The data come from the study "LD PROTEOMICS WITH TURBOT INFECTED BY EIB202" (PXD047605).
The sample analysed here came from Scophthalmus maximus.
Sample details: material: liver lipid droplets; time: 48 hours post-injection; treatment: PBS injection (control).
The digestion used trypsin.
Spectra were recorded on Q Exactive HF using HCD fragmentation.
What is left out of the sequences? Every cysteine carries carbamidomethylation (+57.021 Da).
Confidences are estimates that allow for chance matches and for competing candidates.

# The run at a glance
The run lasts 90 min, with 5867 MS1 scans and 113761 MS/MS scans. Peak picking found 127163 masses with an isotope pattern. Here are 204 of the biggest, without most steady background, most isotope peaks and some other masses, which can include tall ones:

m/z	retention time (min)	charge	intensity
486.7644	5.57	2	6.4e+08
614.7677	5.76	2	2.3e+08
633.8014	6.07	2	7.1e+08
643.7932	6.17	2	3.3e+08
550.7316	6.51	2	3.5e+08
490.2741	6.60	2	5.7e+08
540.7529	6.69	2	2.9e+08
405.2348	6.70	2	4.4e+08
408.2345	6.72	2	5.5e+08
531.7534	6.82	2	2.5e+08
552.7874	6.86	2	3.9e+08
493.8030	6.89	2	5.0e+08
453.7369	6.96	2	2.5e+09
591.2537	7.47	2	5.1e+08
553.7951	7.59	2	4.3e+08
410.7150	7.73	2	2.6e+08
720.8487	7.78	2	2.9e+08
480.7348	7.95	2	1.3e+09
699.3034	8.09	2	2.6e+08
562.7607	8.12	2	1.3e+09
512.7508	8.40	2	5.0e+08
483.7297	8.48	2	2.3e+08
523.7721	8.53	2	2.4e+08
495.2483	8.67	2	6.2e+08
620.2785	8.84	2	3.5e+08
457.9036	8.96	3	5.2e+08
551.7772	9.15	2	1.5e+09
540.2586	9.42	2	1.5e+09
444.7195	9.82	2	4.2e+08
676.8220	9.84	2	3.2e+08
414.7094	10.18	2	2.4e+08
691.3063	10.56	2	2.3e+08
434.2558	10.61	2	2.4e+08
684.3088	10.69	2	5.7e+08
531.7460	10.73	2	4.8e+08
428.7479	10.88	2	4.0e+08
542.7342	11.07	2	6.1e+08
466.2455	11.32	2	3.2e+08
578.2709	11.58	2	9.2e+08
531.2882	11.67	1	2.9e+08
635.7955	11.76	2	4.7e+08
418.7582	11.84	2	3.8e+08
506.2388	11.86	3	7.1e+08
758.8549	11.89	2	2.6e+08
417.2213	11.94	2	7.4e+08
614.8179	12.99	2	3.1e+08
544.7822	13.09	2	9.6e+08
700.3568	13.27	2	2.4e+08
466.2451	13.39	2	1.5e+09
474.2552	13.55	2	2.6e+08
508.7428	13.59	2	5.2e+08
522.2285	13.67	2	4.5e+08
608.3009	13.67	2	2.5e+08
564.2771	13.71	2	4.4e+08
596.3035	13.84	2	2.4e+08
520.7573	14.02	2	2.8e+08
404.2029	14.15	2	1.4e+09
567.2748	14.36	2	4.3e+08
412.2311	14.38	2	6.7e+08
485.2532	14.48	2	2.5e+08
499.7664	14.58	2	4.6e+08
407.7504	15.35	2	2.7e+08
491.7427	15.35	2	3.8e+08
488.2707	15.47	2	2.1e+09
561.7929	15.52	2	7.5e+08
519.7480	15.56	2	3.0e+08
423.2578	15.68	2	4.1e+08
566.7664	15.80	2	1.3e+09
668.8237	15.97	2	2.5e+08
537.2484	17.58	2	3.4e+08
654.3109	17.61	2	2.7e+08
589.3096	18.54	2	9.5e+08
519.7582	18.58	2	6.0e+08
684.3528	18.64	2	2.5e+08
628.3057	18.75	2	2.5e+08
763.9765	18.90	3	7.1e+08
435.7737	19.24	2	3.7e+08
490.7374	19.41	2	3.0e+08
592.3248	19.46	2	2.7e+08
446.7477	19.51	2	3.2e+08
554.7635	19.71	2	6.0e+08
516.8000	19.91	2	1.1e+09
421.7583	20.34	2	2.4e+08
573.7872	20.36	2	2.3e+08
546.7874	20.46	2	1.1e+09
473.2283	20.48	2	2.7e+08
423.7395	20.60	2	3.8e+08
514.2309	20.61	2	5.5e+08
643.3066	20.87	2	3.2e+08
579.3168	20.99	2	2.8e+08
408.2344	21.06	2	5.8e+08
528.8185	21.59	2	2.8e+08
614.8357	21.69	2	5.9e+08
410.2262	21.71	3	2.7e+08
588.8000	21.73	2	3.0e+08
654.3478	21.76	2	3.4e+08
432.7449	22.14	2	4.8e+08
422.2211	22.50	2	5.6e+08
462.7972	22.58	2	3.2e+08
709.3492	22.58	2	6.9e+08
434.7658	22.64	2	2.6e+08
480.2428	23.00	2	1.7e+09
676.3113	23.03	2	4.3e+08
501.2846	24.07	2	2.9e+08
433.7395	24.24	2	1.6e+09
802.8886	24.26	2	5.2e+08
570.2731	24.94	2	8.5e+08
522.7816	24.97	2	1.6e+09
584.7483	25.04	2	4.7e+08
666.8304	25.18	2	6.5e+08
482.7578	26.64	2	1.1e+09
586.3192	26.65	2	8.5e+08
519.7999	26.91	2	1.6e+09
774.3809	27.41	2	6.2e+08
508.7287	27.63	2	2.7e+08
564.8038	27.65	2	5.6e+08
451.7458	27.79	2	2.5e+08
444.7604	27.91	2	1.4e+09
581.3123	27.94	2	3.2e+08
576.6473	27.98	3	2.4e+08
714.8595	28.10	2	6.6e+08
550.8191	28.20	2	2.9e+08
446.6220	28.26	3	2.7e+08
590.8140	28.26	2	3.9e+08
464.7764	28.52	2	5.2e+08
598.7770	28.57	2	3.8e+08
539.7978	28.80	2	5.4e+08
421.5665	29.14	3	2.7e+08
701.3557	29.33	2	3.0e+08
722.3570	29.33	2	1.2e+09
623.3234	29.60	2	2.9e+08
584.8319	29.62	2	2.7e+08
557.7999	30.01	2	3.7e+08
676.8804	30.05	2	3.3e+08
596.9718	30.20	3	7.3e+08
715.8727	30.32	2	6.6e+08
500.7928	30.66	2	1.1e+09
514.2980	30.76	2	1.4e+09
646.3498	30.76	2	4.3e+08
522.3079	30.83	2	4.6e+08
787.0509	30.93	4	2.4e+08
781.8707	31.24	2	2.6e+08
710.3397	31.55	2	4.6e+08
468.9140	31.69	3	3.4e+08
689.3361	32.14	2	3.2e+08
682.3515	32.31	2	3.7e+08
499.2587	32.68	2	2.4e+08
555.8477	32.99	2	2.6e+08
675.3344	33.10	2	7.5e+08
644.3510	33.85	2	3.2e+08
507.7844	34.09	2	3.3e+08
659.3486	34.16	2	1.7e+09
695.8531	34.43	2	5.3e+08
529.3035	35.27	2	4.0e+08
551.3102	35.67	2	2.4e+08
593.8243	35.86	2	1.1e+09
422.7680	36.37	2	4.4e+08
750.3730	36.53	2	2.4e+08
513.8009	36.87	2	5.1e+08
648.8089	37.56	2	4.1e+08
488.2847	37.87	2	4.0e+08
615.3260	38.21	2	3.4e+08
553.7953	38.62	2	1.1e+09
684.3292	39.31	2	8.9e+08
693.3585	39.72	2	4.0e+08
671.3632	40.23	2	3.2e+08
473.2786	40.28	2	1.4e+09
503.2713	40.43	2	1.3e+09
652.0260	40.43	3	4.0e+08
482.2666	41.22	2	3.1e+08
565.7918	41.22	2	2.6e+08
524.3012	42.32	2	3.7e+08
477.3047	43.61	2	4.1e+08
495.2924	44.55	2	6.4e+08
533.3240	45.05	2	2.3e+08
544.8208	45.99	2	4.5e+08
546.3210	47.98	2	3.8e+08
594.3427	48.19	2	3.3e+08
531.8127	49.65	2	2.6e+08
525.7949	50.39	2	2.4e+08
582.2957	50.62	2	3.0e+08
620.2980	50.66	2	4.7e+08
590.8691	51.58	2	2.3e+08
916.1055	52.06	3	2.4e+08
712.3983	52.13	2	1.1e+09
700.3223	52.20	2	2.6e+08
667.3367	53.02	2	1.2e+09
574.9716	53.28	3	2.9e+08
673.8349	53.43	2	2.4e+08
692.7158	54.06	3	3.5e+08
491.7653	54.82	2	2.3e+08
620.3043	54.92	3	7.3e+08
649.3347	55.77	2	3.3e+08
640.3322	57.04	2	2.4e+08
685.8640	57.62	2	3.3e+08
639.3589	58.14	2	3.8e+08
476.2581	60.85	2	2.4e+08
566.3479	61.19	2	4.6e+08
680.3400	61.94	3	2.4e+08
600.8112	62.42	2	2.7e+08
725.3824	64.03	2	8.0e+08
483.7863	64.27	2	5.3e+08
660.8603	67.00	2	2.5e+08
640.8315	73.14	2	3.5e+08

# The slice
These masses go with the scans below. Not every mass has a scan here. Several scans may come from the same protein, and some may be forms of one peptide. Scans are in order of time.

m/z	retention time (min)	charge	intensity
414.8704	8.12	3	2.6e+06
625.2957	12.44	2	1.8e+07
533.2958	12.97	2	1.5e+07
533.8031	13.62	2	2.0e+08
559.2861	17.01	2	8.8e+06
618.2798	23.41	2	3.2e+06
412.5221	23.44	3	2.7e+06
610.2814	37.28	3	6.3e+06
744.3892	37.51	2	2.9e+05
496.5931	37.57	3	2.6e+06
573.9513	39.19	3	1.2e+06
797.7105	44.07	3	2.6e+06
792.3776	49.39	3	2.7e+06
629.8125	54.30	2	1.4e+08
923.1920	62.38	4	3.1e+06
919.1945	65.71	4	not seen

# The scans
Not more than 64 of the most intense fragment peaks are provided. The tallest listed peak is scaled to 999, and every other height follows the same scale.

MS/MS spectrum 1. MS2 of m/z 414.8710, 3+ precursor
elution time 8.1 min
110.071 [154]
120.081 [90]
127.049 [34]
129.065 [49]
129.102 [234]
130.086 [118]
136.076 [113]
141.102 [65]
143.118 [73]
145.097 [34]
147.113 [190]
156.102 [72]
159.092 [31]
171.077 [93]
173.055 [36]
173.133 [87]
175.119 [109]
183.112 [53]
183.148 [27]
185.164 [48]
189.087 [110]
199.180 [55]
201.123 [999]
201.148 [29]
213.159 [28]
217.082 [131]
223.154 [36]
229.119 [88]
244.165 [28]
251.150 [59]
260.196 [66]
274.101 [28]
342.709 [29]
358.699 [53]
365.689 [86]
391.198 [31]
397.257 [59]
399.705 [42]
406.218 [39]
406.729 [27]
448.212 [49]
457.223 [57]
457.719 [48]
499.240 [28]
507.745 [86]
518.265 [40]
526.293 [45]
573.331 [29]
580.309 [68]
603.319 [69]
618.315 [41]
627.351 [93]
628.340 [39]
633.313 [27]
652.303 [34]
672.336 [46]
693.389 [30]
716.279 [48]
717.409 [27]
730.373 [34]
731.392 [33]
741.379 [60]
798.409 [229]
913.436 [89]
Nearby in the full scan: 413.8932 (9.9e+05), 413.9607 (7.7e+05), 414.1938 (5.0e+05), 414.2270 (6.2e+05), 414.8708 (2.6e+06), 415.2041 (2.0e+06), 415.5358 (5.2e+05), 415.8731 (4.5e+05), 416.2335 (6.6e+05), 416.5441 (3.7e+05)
Match: DITDGNTEHLK
Assignment confidence: high, 99%
Peak labels: 110.071 = imm H; 129.102 = y1-H2O; 130.086 = y1-NH3; 147.113 = y1; 173.055 = DG internal; 189.087 = TD-CO internal; 201.123 = a2; 217.082 = TD internal; 223.154 = HL-CO internal; 229.119 = b2; 251.150 = HL internal; 260.196 = y2; 274.101 = TDG internal; 391.198 = y7-NH3++; 397.257 = y3; 399.705 = y7++; 448.212 = y8-H2O++; 457.223 = y8++; 499.240 = y9-NH3++; 507.745 = y9++; 526.293 = y4; 627.351 = y5; 741.379 = y6; 798.409 = y7; 913.436 = y8

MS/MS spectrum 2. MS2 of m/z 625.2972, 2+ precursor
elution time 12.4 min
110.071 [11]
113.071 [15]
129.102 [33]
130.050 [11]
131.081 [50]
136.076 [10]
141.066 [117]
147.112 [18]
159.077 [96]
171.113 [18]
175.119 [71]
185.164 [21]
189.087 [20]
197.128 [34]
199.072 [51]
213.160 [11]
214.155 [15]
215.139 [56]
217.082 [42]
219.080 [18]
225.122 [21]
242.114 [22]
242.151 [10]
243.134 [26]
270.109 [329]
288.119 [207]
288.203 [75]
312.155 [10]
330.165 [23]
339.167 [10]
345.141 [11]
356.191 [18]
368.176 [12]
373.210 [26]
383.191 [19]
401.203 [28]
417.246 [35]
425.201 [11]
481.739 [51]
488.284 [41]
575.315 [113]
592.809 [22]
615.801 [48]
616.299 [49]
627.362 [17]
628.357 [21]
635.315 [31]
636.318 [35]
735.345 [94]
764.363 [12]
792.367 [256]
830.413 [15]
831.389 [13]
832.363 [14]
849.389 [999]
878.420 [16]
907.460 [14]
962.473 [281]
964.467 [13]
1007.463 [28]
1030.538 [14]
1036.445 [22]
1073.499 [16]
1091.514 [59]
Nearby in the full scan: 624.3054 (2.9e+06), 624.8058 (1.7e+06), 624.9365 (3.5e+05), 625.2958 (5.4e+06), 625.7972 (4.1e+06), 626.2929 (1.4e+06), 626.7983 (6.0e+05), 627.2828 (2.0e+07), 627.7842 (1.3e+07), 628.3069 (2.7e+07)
Match: ASELGGCSAEIR
Assignment confidence: high, 99%
Peak labels: 131.081 = a2; 141.066 = b2-H2O; 159.077 = b2; 171.113 = LG internal; 175.119 = y1; 189.087 = SE-CO internal; 199.072 = SE-H2O internal; 215.139 = EL-CO internal; 217.082 = SE internal; 225.122 = EL-H2O internal; 243.134 = EL internal; 270.109 = b3-H2O; 288.119 = b3; 288.203 = y2; 312.155 = SEL-H2O internal; 330.165 = SEL internal; 368.176 = y6++; 373.210 = a4; 383.191 = b4-H2O; 401.203 = b4; 417.246 = y3; 425.201 = y8++; 481.739 = y9++; 488.284 = y4; 575.315 = y5; 735.345 = y6; 792.367 = y7; 832.363 = y8-NH3; 849.389 = y8; 962.473 = y9; 1073.499 = y10-H2O; 1091.514 = y10

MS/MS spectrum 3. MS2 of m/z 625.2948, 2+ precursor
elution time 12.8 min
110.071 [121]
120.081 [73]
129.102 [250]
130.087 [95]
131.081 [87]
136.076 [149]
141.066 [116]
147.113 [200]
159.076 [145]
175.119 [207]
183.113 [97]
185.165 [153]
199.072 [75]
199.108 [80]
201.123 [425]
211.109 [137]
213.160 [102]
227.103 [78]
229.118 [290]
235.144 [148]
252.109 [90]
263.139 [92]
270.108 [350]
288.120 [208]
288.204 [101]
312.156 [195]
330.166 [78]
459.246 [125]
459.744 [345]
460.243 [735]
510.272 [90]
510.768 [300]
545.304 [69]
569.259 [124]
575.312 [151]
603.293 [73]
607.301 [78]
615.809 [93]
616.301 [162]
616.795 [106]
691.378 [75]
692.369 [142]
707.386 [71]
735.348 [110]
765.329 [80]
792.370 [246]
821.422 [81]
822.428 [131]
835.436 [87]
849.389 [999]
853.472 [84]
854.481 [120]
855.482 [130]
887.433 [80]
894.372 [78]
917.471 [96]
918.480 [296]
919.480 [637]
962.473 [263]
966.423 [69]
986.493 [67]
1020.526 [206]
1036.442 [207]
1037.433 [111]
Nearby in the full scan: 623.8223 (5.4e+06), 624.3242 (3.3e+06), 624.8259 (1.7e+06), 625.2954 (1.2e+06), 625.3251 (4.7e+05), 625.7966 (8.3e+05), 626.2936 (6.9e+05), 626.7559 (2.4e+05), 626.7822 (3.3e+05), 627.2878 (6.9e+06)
Same precursor as scan 2 and at about the same time. Recurring here: scan 2's b3, y1, y2, y5, y6, y7, y8 and y9.
Match: ASELGGCSAEIR
Assignment confidence: high, 99%
Peak labels: 131.081 = a2; 141.066 = b2-H2O; 159.076 = b2; 175.119 = y1; 270.108 = b3-H2O; 288.120 = b3; 288.204 = y2; 312.156 = SEL-H2O internal; 330.166 = SEL internal; 575.312 = y5; 616.301 = prec-H2O++; 735.348 = y6; 792.370 = y7; 849.389 = y8; 962.473 = y9

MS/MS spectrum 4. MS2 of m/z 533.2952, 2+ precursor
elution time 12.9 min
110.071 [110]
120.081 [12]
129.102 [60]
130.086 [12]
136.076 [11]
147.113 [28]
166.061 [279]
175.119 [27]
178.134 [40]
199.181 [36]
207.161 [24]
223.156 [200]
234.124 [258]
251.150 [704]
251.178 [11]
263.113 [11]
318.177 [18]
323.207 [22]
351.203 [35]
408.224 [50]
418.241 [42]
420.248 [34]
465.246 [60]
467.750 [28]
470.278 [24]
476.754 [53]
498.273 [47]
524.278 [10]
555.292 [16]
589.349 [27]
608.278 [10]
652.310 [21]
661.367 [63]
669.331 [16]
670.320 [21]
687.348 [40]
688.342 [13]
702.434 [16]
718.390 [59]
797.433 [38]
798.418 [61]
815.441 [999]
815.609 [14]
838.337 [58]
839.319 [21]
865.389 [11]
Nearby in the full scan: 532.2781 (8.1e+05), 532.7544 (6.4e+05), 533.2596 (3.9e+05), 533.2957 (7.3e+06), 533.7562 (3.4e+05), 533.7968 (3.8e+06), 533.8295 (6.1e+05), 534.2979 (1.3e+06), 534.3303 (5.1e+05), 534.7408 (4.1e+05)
Match: LHPGPVFGNK
Assignment confidence: high, 99%
Peak labels: 110.071 = imm H; 120.081 = imm F; 129.102 = y1-H2O; 130.086 = y1-NH3; 147.113 = y1; 223.156 = a2; 251.150 = b2; 318.177 = y3; 351.203 = PGPV internal; 408.224 = y8++; 465.246 = y4; 476.754 = y9++; 498.273 = PGPVF internal; 555.292 = PGPVFG internal; 661.367 = y6; 718.390 = y7; 798.418 = y8-NH3; 815.441 = y8

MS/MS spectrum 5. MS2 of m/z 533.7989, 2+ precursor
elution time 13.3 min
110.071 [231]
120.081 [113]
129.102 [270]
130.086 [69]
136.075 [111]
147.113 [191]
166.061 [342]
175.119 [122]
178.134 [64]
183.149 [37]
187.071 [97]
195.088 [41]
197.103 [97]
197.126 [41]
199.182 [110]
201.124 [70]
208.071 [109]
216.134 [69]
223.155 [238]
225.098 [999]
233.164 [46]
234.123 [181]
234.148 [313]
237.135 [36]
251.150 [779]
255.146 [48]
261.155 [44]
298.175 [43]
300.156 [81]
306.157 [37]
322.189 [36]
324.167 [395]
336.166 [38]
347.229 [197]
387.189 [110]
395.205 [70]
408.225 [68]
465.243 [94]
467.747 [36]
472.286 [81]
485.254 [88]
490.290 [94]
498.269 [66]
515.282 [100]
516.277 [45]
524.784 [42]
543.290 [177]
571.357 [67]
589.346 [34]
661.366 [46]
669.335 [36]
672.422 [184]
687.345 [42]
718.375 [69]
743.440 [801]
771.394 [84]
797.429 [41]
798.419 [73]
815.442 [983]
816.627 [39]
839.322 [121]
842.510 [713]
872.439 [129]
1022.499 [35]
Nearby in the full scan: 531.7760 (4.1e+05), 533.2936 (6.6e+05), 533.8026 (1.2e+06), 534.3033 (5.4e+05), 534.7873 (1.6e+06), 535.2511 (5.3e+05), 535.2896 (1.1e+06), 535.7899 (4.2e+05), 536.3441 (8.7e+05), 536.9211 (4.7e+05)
Match: LHPGPVFGNK picked at isotope +1
Assignment confidence: high, 99%
Peak labels: 110.071 = imm H; 120.081 = imm F; 129.102 = y1-H2O; 130.086 = y1-NH3; 147.113 = y1; 223.155 = a2; 251.150 = b2; 261.155 = y2; 408.225 = y8++; 465.243 = y4; 498.269 = PGPVF internal; 524.784 = prec-NH3++; 661.366 = y6; 798.419 = y8-NH3; 815.442 = y8

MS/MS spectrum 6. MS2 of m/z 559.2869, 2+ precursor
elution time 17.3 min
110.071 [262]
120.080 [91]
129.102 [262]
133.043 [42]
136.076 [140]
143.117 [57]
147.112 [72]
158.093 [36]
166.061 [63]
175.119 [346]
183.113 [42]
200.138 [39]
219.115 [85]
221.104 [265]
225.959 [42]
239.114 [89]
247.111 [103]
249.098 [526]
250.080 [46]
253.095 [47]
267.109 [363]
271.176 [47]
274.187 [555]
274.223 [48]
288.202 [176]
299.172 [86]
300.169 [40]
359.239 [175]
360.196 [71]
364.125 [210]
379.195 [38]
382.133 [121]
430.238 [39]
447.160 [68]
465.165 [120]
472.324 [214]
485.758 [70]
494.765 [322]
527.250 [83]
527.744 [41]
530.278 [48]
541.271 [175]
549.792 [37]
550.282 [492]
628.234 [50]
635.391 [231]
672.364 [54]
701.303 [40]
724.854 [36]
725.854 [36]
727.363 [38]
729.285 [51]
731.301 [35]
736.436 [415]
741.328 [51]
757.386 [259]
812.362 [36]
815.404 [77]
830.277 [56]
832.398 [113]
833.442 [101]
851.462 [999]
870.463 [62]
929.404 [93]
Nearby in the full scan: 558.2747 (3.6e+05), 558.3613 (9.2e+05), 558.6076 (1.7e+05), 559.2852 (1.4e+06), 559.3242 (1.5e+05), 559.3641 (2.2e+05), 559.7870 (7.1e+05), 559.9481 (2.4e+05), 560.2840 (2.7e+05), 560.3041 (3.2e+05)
Match: EHDTYLAIR
Assignment confidence: high, 99%
Peak labels: 110.071 = imm H; 136.076 = imm Y; 158.093 = y1-NH3; 175.119 = y1; 239.114 = a2; 249.098 = b2-H2O; 253.095 = HD internal; 267.109 = b2; 271.176 = y2-NH3; 288.202 = y2; 359.239 = y3; 364.125 = b3-H2O; 382.133 = b3; 472.324 = y4; 485.758 = y8-H2O++; 494.765 = y8++; 550.282 = prec-H2O++; 628.234 = b5-H2O; 635.391 = y5; 736.436 = y6; 812.362 = b7-H2O; 851.462 = y7

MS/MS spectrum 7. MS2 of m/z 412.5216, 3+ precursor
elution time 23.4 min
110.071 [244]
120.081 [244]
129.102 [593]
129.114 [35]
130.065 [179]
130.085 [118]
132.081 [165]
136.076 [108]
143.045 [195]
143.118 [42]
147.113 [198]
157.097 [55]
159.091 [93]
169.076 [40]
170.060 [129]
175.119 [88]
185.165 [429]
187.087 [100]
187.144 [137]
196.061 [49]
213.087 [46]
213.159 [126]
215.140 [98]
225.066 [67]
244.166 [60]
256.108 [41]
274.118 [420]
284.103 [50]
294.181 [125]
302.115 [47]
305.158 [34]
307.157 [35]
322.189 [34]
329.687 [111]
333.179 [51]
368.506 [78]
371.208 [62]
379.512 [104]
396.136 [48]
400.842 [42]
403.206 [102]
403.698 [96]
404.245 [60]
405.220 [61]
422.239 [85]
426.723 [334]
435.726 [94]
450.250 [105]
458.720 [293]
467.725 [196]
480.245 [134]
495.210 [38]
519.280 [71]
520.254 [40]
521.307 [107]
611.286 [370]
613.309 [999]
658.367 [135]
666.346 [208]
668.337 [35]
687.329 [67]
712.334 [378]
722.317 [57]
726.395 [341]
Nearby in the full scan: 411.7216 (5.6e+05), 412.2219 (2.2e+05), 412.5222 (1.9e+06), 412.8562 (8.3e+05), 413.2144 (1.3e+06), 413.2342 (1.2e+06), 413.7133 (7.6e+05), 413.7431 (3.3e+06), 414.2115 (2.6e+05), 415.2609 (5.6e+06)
Match: DWEM(ox)HVQFK
Assignment confidence: high, 99%
Peak labels: 110.071 = imm H; 120.081 = imm F; 129.102 = y1-H2O; 130.085 = y1-NH3; 147.113 = y1; 159.091 = imm W; 274.118 = a2; 284.103 = b2-H2O; 294.181 = y2; 302.115 = b2; 329.687 = y5++; 371.208 = y6-CH4SO++; 403.206 = y6++; 422.239 = y3; 435.726 = y7-CH4SO++; 458.720 = y7-H2O++; 467.725 = y7++; 521.307 = y4; 658.367 = y5

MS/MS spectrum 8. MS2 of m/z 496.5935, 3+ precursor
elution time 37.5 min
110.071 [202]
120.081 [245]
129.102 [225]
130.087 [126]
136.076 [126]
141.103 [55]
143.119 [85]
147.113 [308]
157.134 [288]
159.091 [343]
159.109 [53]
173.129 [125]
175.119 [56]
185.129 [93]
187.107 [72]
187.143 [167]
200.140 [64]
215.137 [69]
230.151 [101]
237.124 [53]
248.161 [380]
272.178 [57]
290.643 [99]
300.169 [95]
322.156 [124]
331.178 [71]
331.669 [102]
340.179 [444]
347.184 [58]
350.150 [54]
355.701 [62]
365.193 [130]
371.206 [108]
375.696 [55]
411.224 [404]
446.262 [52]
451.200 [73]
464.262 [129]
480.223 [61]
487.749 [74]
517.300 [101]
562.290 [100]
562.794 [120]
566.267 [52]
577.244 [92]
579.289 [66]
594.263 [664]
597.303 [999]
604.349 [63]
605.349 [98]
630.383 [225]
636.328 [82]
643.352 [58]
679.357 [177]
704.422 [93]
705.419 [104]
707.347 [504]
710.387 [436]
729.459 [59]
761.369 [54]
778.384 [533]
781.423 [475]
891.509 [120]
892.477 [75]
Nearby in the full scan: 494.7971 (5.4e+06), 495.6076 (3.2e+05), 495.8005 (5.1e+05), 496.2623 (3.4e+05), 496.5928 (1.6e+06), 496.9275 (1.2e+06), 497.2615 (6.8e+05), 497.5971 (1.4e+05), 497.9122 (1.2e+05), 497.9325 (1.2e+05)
Match: NLHGDGIAIWYTK
Assignment confidence: high, 99%
Peak labels: 110.071 = imm H; 129.102 = y1-H2O; 130.087 = y1-NH3; 136.076 = imm Y; 147.113 = y1; 157.134 = IA-CO internal; 159.091 = imm W; 185.129 = IA internal; 200.140 = a2; 230.151 = y2-H2O; 248.161 = y2; 272.178 = IW-CO internal; 290.643 = y4-NH3++; 300.169 = IW internal; 322.156 = WY-CO internal; 347.184 = b3-H2O; 350.150 = WY internal; 355.701 = y5++; 365.193 = b3; 371.206 = AIW internal; 411.224 = y3; 451.200 = WYT internal; 562.290 = y10++; 562.794 = y10++ M+1; 566.267 = a6; 579.289 = y4-H2O; 594.263 = b6; 597.303 = y4; 707.347 = b7; 710.387 = y5; 778.384 = b8; 781.423 = y6

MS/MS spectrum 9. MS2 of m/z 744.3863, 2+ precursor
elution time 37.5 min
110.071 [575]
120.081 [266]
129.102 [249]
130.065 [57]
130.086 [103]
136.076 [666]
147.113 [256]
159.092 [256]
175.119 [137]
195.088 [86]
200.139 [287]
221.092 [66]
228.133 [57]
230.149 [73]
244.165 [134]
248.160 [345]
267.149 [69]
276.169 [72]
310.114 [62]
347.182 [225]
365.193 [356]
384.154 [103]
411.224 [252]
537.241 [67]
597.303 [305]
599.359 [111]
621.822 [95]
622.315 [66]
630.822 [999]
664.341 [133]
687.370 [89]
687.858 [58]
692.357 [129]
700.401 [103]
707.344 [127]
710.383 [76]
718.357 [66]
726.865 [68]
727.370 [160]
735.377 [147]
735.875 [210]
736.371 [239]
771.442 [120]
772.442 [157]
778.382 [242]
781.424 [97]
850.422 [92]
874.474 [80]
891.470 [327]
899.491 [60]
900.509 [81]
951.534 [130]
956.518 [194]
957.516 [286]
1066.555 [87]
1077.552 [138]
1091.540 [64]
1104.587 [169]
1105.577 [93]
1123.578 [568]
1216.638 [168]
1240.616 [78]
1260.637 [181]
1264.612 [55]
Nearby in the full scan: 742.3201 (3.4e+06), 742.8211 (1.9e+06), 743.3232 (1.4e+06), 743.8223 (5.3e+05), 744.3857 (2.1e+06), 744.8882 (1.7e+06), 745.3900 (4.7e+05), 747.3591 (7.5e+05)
The same neutral mass as scan 8, in a different charge state and at about the same time. Recurring here: scan 8's b7, b8, y1, y2, y3, y4, y5 and y6.
Match: NLHGDGIAIWYTK
Assignment confidence: high, 99%
Peak labels: 110.071 = imm H; 129.102 = y1-H2O; 130.086 = y1-NH3; 136.076 = imm Y; 147.113 = y1; 159.092 = imm W; 195.088 = HG internal; 200.139 = a2; 228.133 = b2; 230.149 = y2-H2O; 248.160 = y2; 310.114 = HGD internal; 347.182 = b3-H2O; 365.193 = b3; 411.224 = y3; 537.241 = b5; 597.303 = y4; 621.822 = y11-H2O++; 622.315 = y11-NH3++; 630.822 = y11++; 687.370 = y12++; 707.344 = b7; 710.383 = y5; 735.377 = prec-H2O++; 735.875 = prec-NH3++; 736.371 = prec-NH3++ M+1; 778.382 = b8; 781.424 = y6; 891.470 = b9; 951.534 = y8; 1066.555 = y9; 1077.552 = b10; 1105.577 = y10-H2O; 1123.578 = y10; 1240.616 = b11; 1260.637 = y11
Probably mixed in: YGYFGQATPEVVR/2 at m/z 743.87, with 175.119 = y1; 221.092 = b2; 384.154 = b3; 700.401 = y6; 899.491 = y8; 956.518 = y9

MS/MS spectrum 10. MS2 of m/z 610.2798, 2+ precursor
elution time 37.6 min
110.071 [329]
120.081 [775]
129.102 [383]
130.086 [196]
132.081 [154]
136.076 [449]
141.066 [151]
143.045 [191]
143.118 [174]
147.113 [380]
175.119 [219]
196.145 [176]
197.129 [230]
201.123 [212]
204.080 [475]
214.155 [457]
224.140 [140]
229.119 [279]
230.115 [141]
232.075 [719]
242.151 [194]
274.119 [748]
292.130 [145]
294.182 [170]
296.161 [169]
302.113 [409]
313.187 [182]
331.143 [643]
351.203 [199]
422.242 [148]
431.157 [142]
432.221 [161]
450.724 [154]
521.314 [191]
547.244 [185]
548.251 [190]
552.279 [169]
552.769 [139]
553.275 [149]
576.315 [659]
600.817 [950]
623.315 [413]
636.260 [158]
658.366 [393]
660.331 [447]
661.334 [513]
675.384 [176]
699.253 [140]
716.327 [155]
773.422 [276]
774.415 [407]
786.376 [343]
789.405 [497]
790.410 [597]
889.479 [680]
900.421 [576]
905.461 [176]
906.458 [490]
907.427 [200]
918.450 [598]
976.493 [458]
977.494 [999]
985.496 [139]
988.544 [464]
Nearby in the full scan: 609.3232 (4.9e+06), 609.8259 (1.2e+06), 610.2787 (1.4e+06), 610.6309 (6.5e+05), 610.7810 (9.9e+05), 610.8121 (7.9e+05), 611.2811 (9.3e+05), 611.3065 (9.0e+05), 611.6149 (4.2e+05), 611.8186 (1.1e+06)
Relative to scan 7, this peptide measures about 16.00 Da lighter. Shared peaks include scan 7's b2, y1, y2, y3, y4 and y5.
Match: DWEMHVQFK
Assignment confidence: high, 99%
Peak labels: 110.071 = imm H; 120.081 = imm F; 129.102 = y1-H2O; 130.086 = y1-NH3; 147.113 = y1; 274.119 = a2; 294.182 = y2; 302.113 = b2; 422.242 = y3; 431.157 = b3; 450.724 = y7-H2O++; 521.314 = y4; 552.769 = y8++; 553.275 = y8++ M+1; 658.366 = y5; 699.253 = b5; 789.405 = y6; 918.450 = y7
Probably mixed in: QLAMILDEQR/2 at m/z 608.82, with 175.119 = y1; 242.151 = b2; 313.187 = b3; 432.221 = y3; 547.244 = y4; 660.331 = y5; 773.422 = y6

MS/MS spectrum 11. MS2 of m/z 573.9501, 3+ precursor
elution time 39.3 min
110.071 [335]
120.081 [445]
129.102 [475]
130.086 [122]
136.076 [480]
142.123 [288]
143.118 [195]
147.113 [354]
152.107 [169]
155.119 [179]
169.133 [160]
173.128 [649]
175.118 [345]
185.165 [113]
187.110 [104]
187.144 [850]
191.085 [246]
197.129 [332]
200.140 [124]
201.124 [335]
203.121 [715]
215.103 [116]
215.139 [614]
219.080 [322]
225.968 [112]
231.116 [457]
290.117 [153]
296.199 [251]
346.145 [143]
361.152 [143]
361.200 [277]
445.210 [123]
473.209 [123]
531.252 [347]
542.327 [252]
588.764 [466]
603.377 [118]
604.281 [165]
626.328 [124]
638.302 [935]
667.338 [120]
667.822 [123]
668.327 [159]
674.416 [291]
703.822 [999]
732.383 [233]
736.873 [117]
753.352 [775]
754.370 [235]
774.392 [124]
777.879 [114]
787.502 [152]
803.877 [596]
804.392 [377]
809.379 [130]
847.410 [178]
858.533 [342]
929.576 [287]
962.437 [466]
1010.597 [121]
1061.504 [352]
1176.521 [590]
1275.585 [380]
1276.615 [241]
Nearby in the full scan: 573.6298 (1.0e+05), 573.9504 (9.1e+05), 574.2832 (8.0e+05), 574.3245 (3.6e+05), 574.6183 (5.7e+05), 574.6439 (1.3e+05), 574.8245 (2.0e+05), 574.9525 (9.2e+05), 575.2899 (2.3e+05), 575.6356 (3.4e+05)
Match: LTVMVDVDDKNEWR
Assignment confidence: high, 99%
Peak labels: 173.128 = TV-CO internal; 175.118 = y1; 187.144 = a2; 197.129 = b2-H2O; 201.124 = TV internal; 203.121 = VM-CO internal; 215.103 = VD internal; 215.139 = b2; 231.116 = VM internal; 296.199 = b3-H2O; 346.145 = MVD internal; 361.200 = y2; 445.210 = VMVD internal; 473.209 = y3-NH3; 531.252 = y8++; 588.764 = y9++; 604.281 = y4; 638.302 = y10++; 703.822 = y11++; 732.383 = y5; 753.352 = y12++; 803.877 = y13++; 847.410 = y6; 962.437 = y7; 1061.504 = y8; 1176.521 = y9; 1275.585 = y10

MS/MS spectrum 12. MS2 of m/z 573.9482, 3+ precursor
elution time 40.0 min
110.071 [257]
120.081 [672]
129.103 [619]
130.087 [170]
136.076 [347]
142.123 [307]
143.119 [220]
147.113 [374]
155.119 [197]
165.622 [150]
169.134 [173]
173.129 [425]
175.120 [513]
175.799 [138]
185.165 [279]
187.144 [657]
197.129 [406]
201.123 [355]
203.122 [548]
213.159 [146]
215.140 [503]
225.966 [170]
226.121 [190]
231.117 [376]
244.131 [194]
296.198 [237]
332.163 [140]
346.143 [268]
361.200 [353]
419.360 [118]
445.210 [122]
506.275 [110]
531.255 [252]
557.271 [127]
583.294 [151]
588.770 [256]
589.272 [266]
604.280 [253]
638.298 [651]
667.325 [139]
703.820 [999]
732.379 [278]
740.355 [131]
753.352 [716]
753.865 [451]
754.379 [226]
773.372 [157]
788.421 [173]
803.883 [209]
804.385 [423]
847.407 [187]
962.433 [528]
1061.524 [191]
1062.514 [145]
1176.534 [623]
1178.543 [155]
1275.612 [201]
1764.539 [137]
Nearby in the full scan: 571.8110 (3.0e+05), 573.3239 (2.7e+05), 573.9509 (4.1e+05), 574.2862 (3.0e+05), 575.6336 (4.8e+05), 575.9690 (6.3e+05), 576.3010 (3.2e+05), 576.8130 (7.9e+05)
The same precursor as scan 11. Shared peaks include that scan's y8++, y9, y9++, y10, y10++, y11++, y12++ and y13++.
Match: LTVMVDVDDKNEWR
Assignment confidence: high, 99%
Peak labels: 173.129 = TV-CO internal; 175.120 = y1; 187.144 = a2; 197.129 = b2-H2O; 201.123 = TV internal; 203.122 = VM-CO internal; 215.140 = b2; 231.117 = VM internal; 244.131 = DK internal; 296.198 = b3-H2O; 332.163 = TVM internal; 346.143 = MVD internal; 361.200 = y2; 445.210 = VMVD internal; 531.255 = y8++; 588.770 = y9++; 589.272 = y9++ M+1; 604.280 = y4; 638.298 = y10++; 703.820 = y11++; 732.379 = y5; 753.352 = y12++; 773.372 = b13++; 803.883 = y13++; 847.407 = y6; 962.433 = y7; 1176.534 = y9; 1275.612 = y10

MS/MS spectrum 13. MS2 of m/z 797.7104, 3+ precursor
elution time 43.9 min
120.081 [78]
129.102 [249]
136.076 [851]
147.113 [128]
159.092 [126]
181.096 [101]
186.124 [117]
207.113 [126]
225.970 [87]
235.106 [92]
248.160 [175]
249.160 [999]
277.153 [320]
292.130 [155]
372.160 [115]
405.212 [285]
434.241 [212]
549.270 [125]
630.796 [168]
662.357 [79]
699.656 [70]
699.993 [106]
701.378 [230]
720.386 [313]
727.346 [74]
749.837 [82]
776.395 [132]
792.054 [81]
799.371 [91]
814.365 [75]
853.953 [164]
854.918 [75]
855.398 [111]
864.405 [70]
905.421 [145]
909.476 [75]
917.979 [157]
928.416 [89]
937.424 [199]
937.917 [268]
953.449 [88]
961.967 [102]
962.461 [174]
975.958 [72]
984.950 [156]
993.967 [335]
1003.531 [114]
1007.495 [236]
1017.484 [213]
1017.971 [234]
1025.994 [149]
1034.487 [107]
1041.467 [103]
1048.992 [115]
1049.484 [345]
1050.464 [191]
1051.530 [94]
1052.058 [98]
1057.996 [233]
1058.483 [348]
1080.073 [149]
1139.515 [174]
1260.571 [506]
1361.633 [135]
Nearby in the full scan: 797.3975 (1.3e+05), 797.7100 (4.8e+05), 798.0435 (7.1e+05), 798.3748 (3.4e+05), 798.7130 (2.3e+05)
Match: LYQLM(ox)VEHTPEEENLDWTK
Assignment confidence: high, 99%
Peak labels: 129.102 = y1-H2O; 136.076 = imm Y; 147.113 = y1; 159.092 = imm W; 248.160 = y2; 249.160 = a2; 277.153 = b2; 292.130 = YQ internal; 405.212 = b3; 434.241 = y3; 549.270 = y4; 630.796 = y10++; 662.357 = y5; 749.837 = y12++; 776.395 = y6; 799.371 = b13-H2O++; 814.365 = y13++; 855.398 = y14-NH3++; 905.421 = y7; 928.416 = y15-H2O++; 937.424 = y15++; 961.967 = y16-CH4SO++; 962.461 = y16-CH4SO++ M+1; 984.950 = y16-H2O++; 993.967 = y16++; 1025.994 = y17-CH4SO++; 1034.487 = y8; 1048.992 = y17-H2O++; 1049.484 = y17-NH3++; 1057.996 = y17++; 1139.515 = y18++; 1260.571 = y10; 1361.633 = y11

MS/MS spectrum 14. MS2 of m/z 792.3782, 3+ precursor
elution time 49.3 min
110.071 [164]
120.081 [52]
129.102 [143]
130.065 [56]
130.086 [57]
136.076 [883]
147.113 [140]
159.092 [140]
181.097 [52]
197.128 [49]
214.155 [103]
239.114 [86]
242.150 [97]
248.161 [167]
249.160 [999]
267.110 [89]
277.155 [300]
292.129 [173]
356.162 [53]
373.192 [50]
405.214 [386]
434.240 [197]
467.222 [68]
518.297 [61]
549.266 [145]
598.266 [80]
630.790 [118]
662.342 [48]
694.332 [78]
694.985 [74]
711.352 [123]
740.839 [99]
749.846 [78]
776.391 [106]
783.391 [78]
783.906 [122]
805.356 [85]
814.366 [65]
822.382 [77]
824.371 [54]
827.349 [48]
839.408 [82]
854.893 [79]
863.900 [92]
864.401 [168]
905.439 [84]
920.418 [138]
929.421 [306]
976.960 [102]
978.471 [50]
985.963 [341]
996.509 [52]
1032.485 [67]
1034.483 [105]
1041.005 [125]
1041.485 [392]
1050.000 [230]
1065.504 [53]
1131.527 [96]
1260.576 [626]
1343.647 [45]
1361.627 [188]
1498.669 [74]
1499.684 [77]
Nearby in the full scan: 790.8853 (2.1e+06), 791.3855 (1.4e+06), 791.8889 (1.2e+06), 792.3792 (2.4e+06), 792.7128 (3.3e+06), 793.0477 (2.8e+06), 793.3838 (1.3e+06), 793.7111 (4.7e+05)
Relative to scan 13, this peptide measures about 16.00 Da lighter. The peaks in common include that scan's y6, y7, y8, y10, y10++, y11, y12++ and y13++. Shifted by that mass, divided by the ion's charge: that scan's y15++ to 929.421, y16++ to 985.963, y17++ to 1050.000, y18++ to 1131.527.
Match: LYQLMVEHTPEEENLDWTK
Assignment confidence: high, 99%
Peak labels: 110.071 = imm H; 129.102 = y1-H2O; 130.086 = y1-NH3; 136.076 = imm Y; 147.113 = y1; 159.092 = imm W; 214.155 = QL-CO internal; 239.114 = HT internal; 242.150 = QL internal; 248.161 = y2; 249.160 = a2; 267.110 = EH internal; 277.155 = b2; 292.129 = YQ internal; 373.192 = QLM internal; 405.214 = b3; 434.240 = y3; 467.222 = VEHT internal; 518.297 = b4; 549.266 = y4; 630.790 = y10++; 740.839 = y12-H2O++; 749.846 = y12++; 776.391 = y6; 805.356 = y13-H2O++; 814.366 = y13++; 854.893 = y14-H2O++; 863.900 = y14++; 864.401 = y14++ M+1; 905.439 = y7; 920.418 = y15-H2O++; 929.421 = y15++; 976.960 = y16-H2O++; 985.963 = y16++; 1034.483 = y8; 1041.485 = y17-NH3++; 1050.000 = y17++; 1131.527 = y18++; 1260.576 = y10; 1361.627 = y11; 1498.669 = y12; 1499.684 = y12 M+1

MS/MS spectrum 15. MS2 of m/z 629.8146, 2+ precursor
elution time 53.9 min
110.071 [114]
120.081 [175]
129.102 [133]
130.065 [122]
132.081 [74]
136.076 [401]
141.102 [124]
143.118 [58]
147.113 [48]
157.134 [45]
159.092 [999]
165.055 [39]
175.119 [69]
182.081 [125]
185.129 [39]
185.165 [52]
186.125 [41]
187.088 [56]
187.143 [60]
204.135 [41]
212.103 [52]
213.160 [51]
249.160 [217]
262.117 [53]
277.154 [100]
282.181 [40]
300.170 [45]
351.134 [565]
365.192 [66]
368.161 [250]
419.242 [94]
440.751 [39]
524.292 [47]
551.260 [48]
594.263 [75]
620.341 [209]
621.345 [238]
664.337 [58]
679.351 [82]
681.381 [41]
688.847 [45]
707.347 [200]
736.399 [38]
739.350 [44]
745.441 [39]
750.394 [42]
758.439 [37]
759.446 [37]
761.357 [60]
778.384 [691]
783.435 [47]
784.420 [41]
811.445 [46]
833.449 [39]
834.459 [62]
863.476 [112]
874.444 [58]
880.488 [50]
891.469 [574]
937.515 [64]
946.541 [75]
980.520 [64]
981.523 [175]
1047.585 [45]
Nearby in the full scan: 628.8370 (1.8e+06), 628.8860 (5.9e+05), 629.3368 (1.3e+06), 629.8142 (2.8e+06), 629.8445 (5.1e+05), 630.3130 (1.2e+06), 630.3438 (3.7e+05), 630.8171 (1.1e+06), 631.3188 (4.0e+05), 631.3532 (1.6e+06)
Compared with scan 9, this peptide measures about 229.14 Da lighter. The peaks in common include scan 9's b3, b7, b8 and b9. Shifted by that mass: that scan's y3 to 182.081 (y1 here), y4 to 368.161 (y2 here).
Match: NLHGDGIAIWY
Assignment confidence: high, 99%
Peak labels: 110.071 = imm H; 136.076 = imm Y; 157.134 = IA-CO internal; 159.092 = imm W; 182.081 = y1; 185.129 = IA internal; 300.170 = IW internal; 365.192 = b3; 368.161 = y2; 594.263 = b6; 679.351 = a7; 707.347 = b7; 750.394 = a8; 761.357 = b8-NH3; 778.384 = b8; 863.476 = a9; 874.444 = b9-NH3; 891.469 = b9

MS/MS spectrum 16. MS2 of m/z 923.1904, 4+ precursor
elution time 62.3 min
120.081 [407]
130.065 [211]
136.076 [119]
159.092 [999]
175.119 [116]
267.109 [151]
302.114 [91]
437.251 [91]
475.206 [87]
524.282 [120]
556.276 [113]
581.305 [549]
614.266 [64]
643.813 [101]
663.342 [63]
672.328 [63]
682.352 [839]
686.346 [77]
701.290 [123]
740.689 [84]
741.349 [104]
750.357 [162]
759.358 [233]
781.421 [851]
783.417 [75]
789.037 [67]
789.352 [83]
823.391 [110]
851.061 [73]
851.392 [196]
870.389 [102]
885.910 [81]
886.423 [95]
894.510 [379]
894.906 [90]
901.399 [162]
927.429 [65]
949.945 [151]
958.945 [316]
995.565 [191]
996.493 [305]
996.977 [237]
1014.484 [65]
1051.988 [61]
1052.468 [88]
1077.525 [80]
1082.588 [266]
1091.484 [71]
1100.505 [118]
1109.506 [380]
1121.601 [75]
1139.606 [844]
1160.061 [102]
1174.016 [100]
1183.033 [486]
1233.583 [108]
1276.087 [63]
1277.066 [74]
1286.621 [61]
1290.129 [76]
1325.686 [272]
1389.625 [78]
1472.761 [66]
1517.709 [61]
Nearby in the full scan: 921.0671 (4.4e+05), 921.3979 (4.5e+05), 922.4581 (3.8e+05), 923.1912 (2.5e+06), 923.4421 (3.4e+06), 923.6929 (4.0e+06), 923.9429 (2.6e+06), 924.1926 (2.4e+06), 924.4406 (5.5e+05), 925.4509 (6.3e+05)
Match: EHSLM(ox)KPYQGVGSSPSSQWDFWGSTLVTGSYVR
Assignment confidence: high, 98%
Peak labels: 120.081 = imm F; 136.076 = imm Y; 159.092 = imm W; 175.119 = y1; 267.109 = b2; 302.114 = WD internal; 437.251 = y3; 524.282 = y4; 581.305 = y5; 614.266 = b5; 643.813 = b11++; 663.342 = y12++; 672.328 = b12++; 682.352 = y6; 701.290 = PSSQWD internal; 750.357 = b14-H2O++; 759.358 = b14++; 781.421 = y7; 789.037 = b21+++; 851.061 = b22+++; 851.392 = b16++; 885.910 = b17-H2O++; 894.510 = y8; 894.906 = b17++; 949.945 = b18-H2O++; 958.945 = b18++; 995.565 = y9; 1051.988 = b19++; 1082.588 = y10; 1100.505 = b20-H2O++; 1109.506 = b20++; 1121.601 = y11-H2O; 1139.606 = y11; 1174.016 = b21-H2O++; 1183.033 = b21++; 1276.087 = b22++; 1286.621 = b11; 1325.686 = y12; 1389.625 = b25-H2O++; 1472.761 = y13; 1517.709 = b14

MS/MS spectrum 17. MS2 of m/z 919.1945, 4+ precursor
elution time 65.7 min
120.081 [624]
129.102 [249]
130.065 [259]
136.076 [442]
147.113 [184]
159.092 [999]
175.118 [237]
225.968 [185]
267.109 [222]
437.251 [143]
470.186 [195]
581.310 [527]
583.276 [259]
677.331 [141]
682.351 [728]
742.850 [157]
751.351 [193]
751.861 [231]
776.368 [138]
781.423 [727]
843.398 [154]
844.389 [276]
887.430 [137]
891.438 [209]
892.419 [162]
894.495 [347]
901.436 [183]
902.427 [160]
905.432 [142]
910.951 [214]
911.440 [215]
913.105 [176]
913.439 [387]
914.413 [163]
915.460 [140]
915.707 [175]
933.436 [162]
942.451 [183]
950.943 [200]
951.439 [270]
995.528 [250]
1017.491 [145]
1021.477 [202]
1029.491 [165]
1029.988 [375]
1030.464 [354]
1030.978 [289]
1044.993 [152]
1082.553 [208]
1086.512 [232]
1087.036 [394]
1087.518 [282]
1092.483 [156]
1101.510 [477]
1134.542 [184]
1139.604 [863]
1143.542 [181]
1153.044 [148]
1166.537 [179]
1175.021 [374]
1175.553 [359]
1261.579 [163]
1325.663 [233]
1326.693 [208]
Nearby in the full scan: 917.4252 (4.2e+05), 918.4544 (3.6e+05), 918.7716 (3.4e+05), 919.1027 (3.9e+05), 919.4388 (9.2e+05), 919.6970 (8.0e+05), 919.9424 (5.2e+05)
Compared with scan 16, this peptide measures about 15.98 Da lighter. Recurring here: that scan's y1, y3, y5, y6, y7, y8, y11 and y12. Moved by the same mass, divided by the ion's charge: scan 16's b14++ to 751.351, b16++ to 843.398, b18++ to 950.943, b20++ to 1101.510, b21++ to 1175.021.
Match: EHSLMKPYQGVGSSPSSQWDFWGSTLVTGSYVR
Assignment confidence: fairly high, 90%
Peak labels: 120.081 = imm F; 136.076 = imm Y; 159.092 = imm W; 175.118 = y1; 267.109 = b2; 437.251 = y3; 581.310 = y5; 682.351 = y6; 742.850 = b14-NH3++; 751.351 = b14++; 781.423 = y7; 843.398 = b16++; 887.430 = y15++; 894.495 = y8; 942.451 = b18-NH3++; 950.943 = b18++; 951.439 = b18++ M+1; 1029.491 = y18-H2O++; 1029.988 = y18-NH3++; 1087.036 = y19++; 1092.483 = b20-H2O++; 1101.510 = b20++; 1139.604 = y11; 1166.537 = b21-NH3++; 1175.021 = b21++; 1325.663 = y12

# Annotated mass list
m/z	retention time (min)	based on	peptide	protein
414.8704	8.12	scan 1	DITDGNTEHLK	L-type lectin-like domain-containing protein (A0A6A4T5K5)
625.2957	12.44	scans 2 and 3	ASELGGCSAEIR	L-type lectin-like domain-containing protein (A0A6A4T5K5)
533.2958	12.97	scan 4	LHPGPVFGNK	L-type lectin-like domain-containing protein (A0A6A4T5K5)
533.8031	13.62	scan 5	LHPGPVFGNK picked at isotope +1	L-type lectin-like domain-containing protein (A0A6A4T5K5)
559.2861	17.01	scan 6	EHDTYLAIR	L-type lectin-like domain-containing protein (A0A6A4T5K5)
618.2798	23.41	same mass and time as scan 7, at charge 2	DWEM(ox)HVQFK	L-type lectin-like domain-containing protein (A0A6A4T5K5)
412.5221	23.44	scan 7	DWEM(ox)HVQFK	L-type lectin-like domain-containing protein (A0A6A4T5K5)
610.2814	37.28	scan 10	DWEMHVQFK	L-type lectin-like domain-containing protein (A0A6A4T5K5)
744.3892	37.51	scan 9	NLHGDGIAIWYTK	L-type lectin-like domain-containing protein (A0A6A4T5K5)
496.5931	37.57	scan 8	NLHGDGIAIWYTK	L-type lectin-like domain-containing protein (A0A6A4T5K5)
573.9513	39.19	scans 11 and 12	LTVMVDVDDKNEWR	L-type lectin-like domain-containing protein (A0A6A4T5K5)
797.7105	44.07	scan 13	LYQLM(ox)VEHTPEEENLDWTK	L-type lectin-like domain-containing protein (A0A6A4T5K5)
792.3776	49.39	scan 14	LYQLMVEHTPEEENLDWTK	L-type lectin-like domain-containing protein (A0A6A4T5K5)
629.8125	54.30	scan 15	NLHGDGIAIWY	L-type lectin-like domain-containing protein (A0A6A4T5K5)
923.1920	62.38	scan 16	EHSLM(ox)KPYQGVGSSPSSQWDFWGSTLVTGSYVR	L-type lectin-like domain-containing protein (A0A6A4T5K5)
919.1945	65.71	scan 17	EHSLMKPYQGVGSSPSSQWDFWGSTLVTGSYVR	L-type lectin-like domain-containing protein (A0A6A4T5K5)

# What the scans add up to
- Scans 1, 2, 3, 4, 5, 6, 7, 8, 9, 10, 11, 12, 13, 14, 15, 16 and 17: 10 peptides of L-type lectin-like domain-containing protein (F2P81_008444, A0A6A4T5K5). These scans cover residues 170-180, 182-214, 236-244, 252-264, 267-276, 322-333, 336-344, 350-363 and 399-417 of its 827 residues.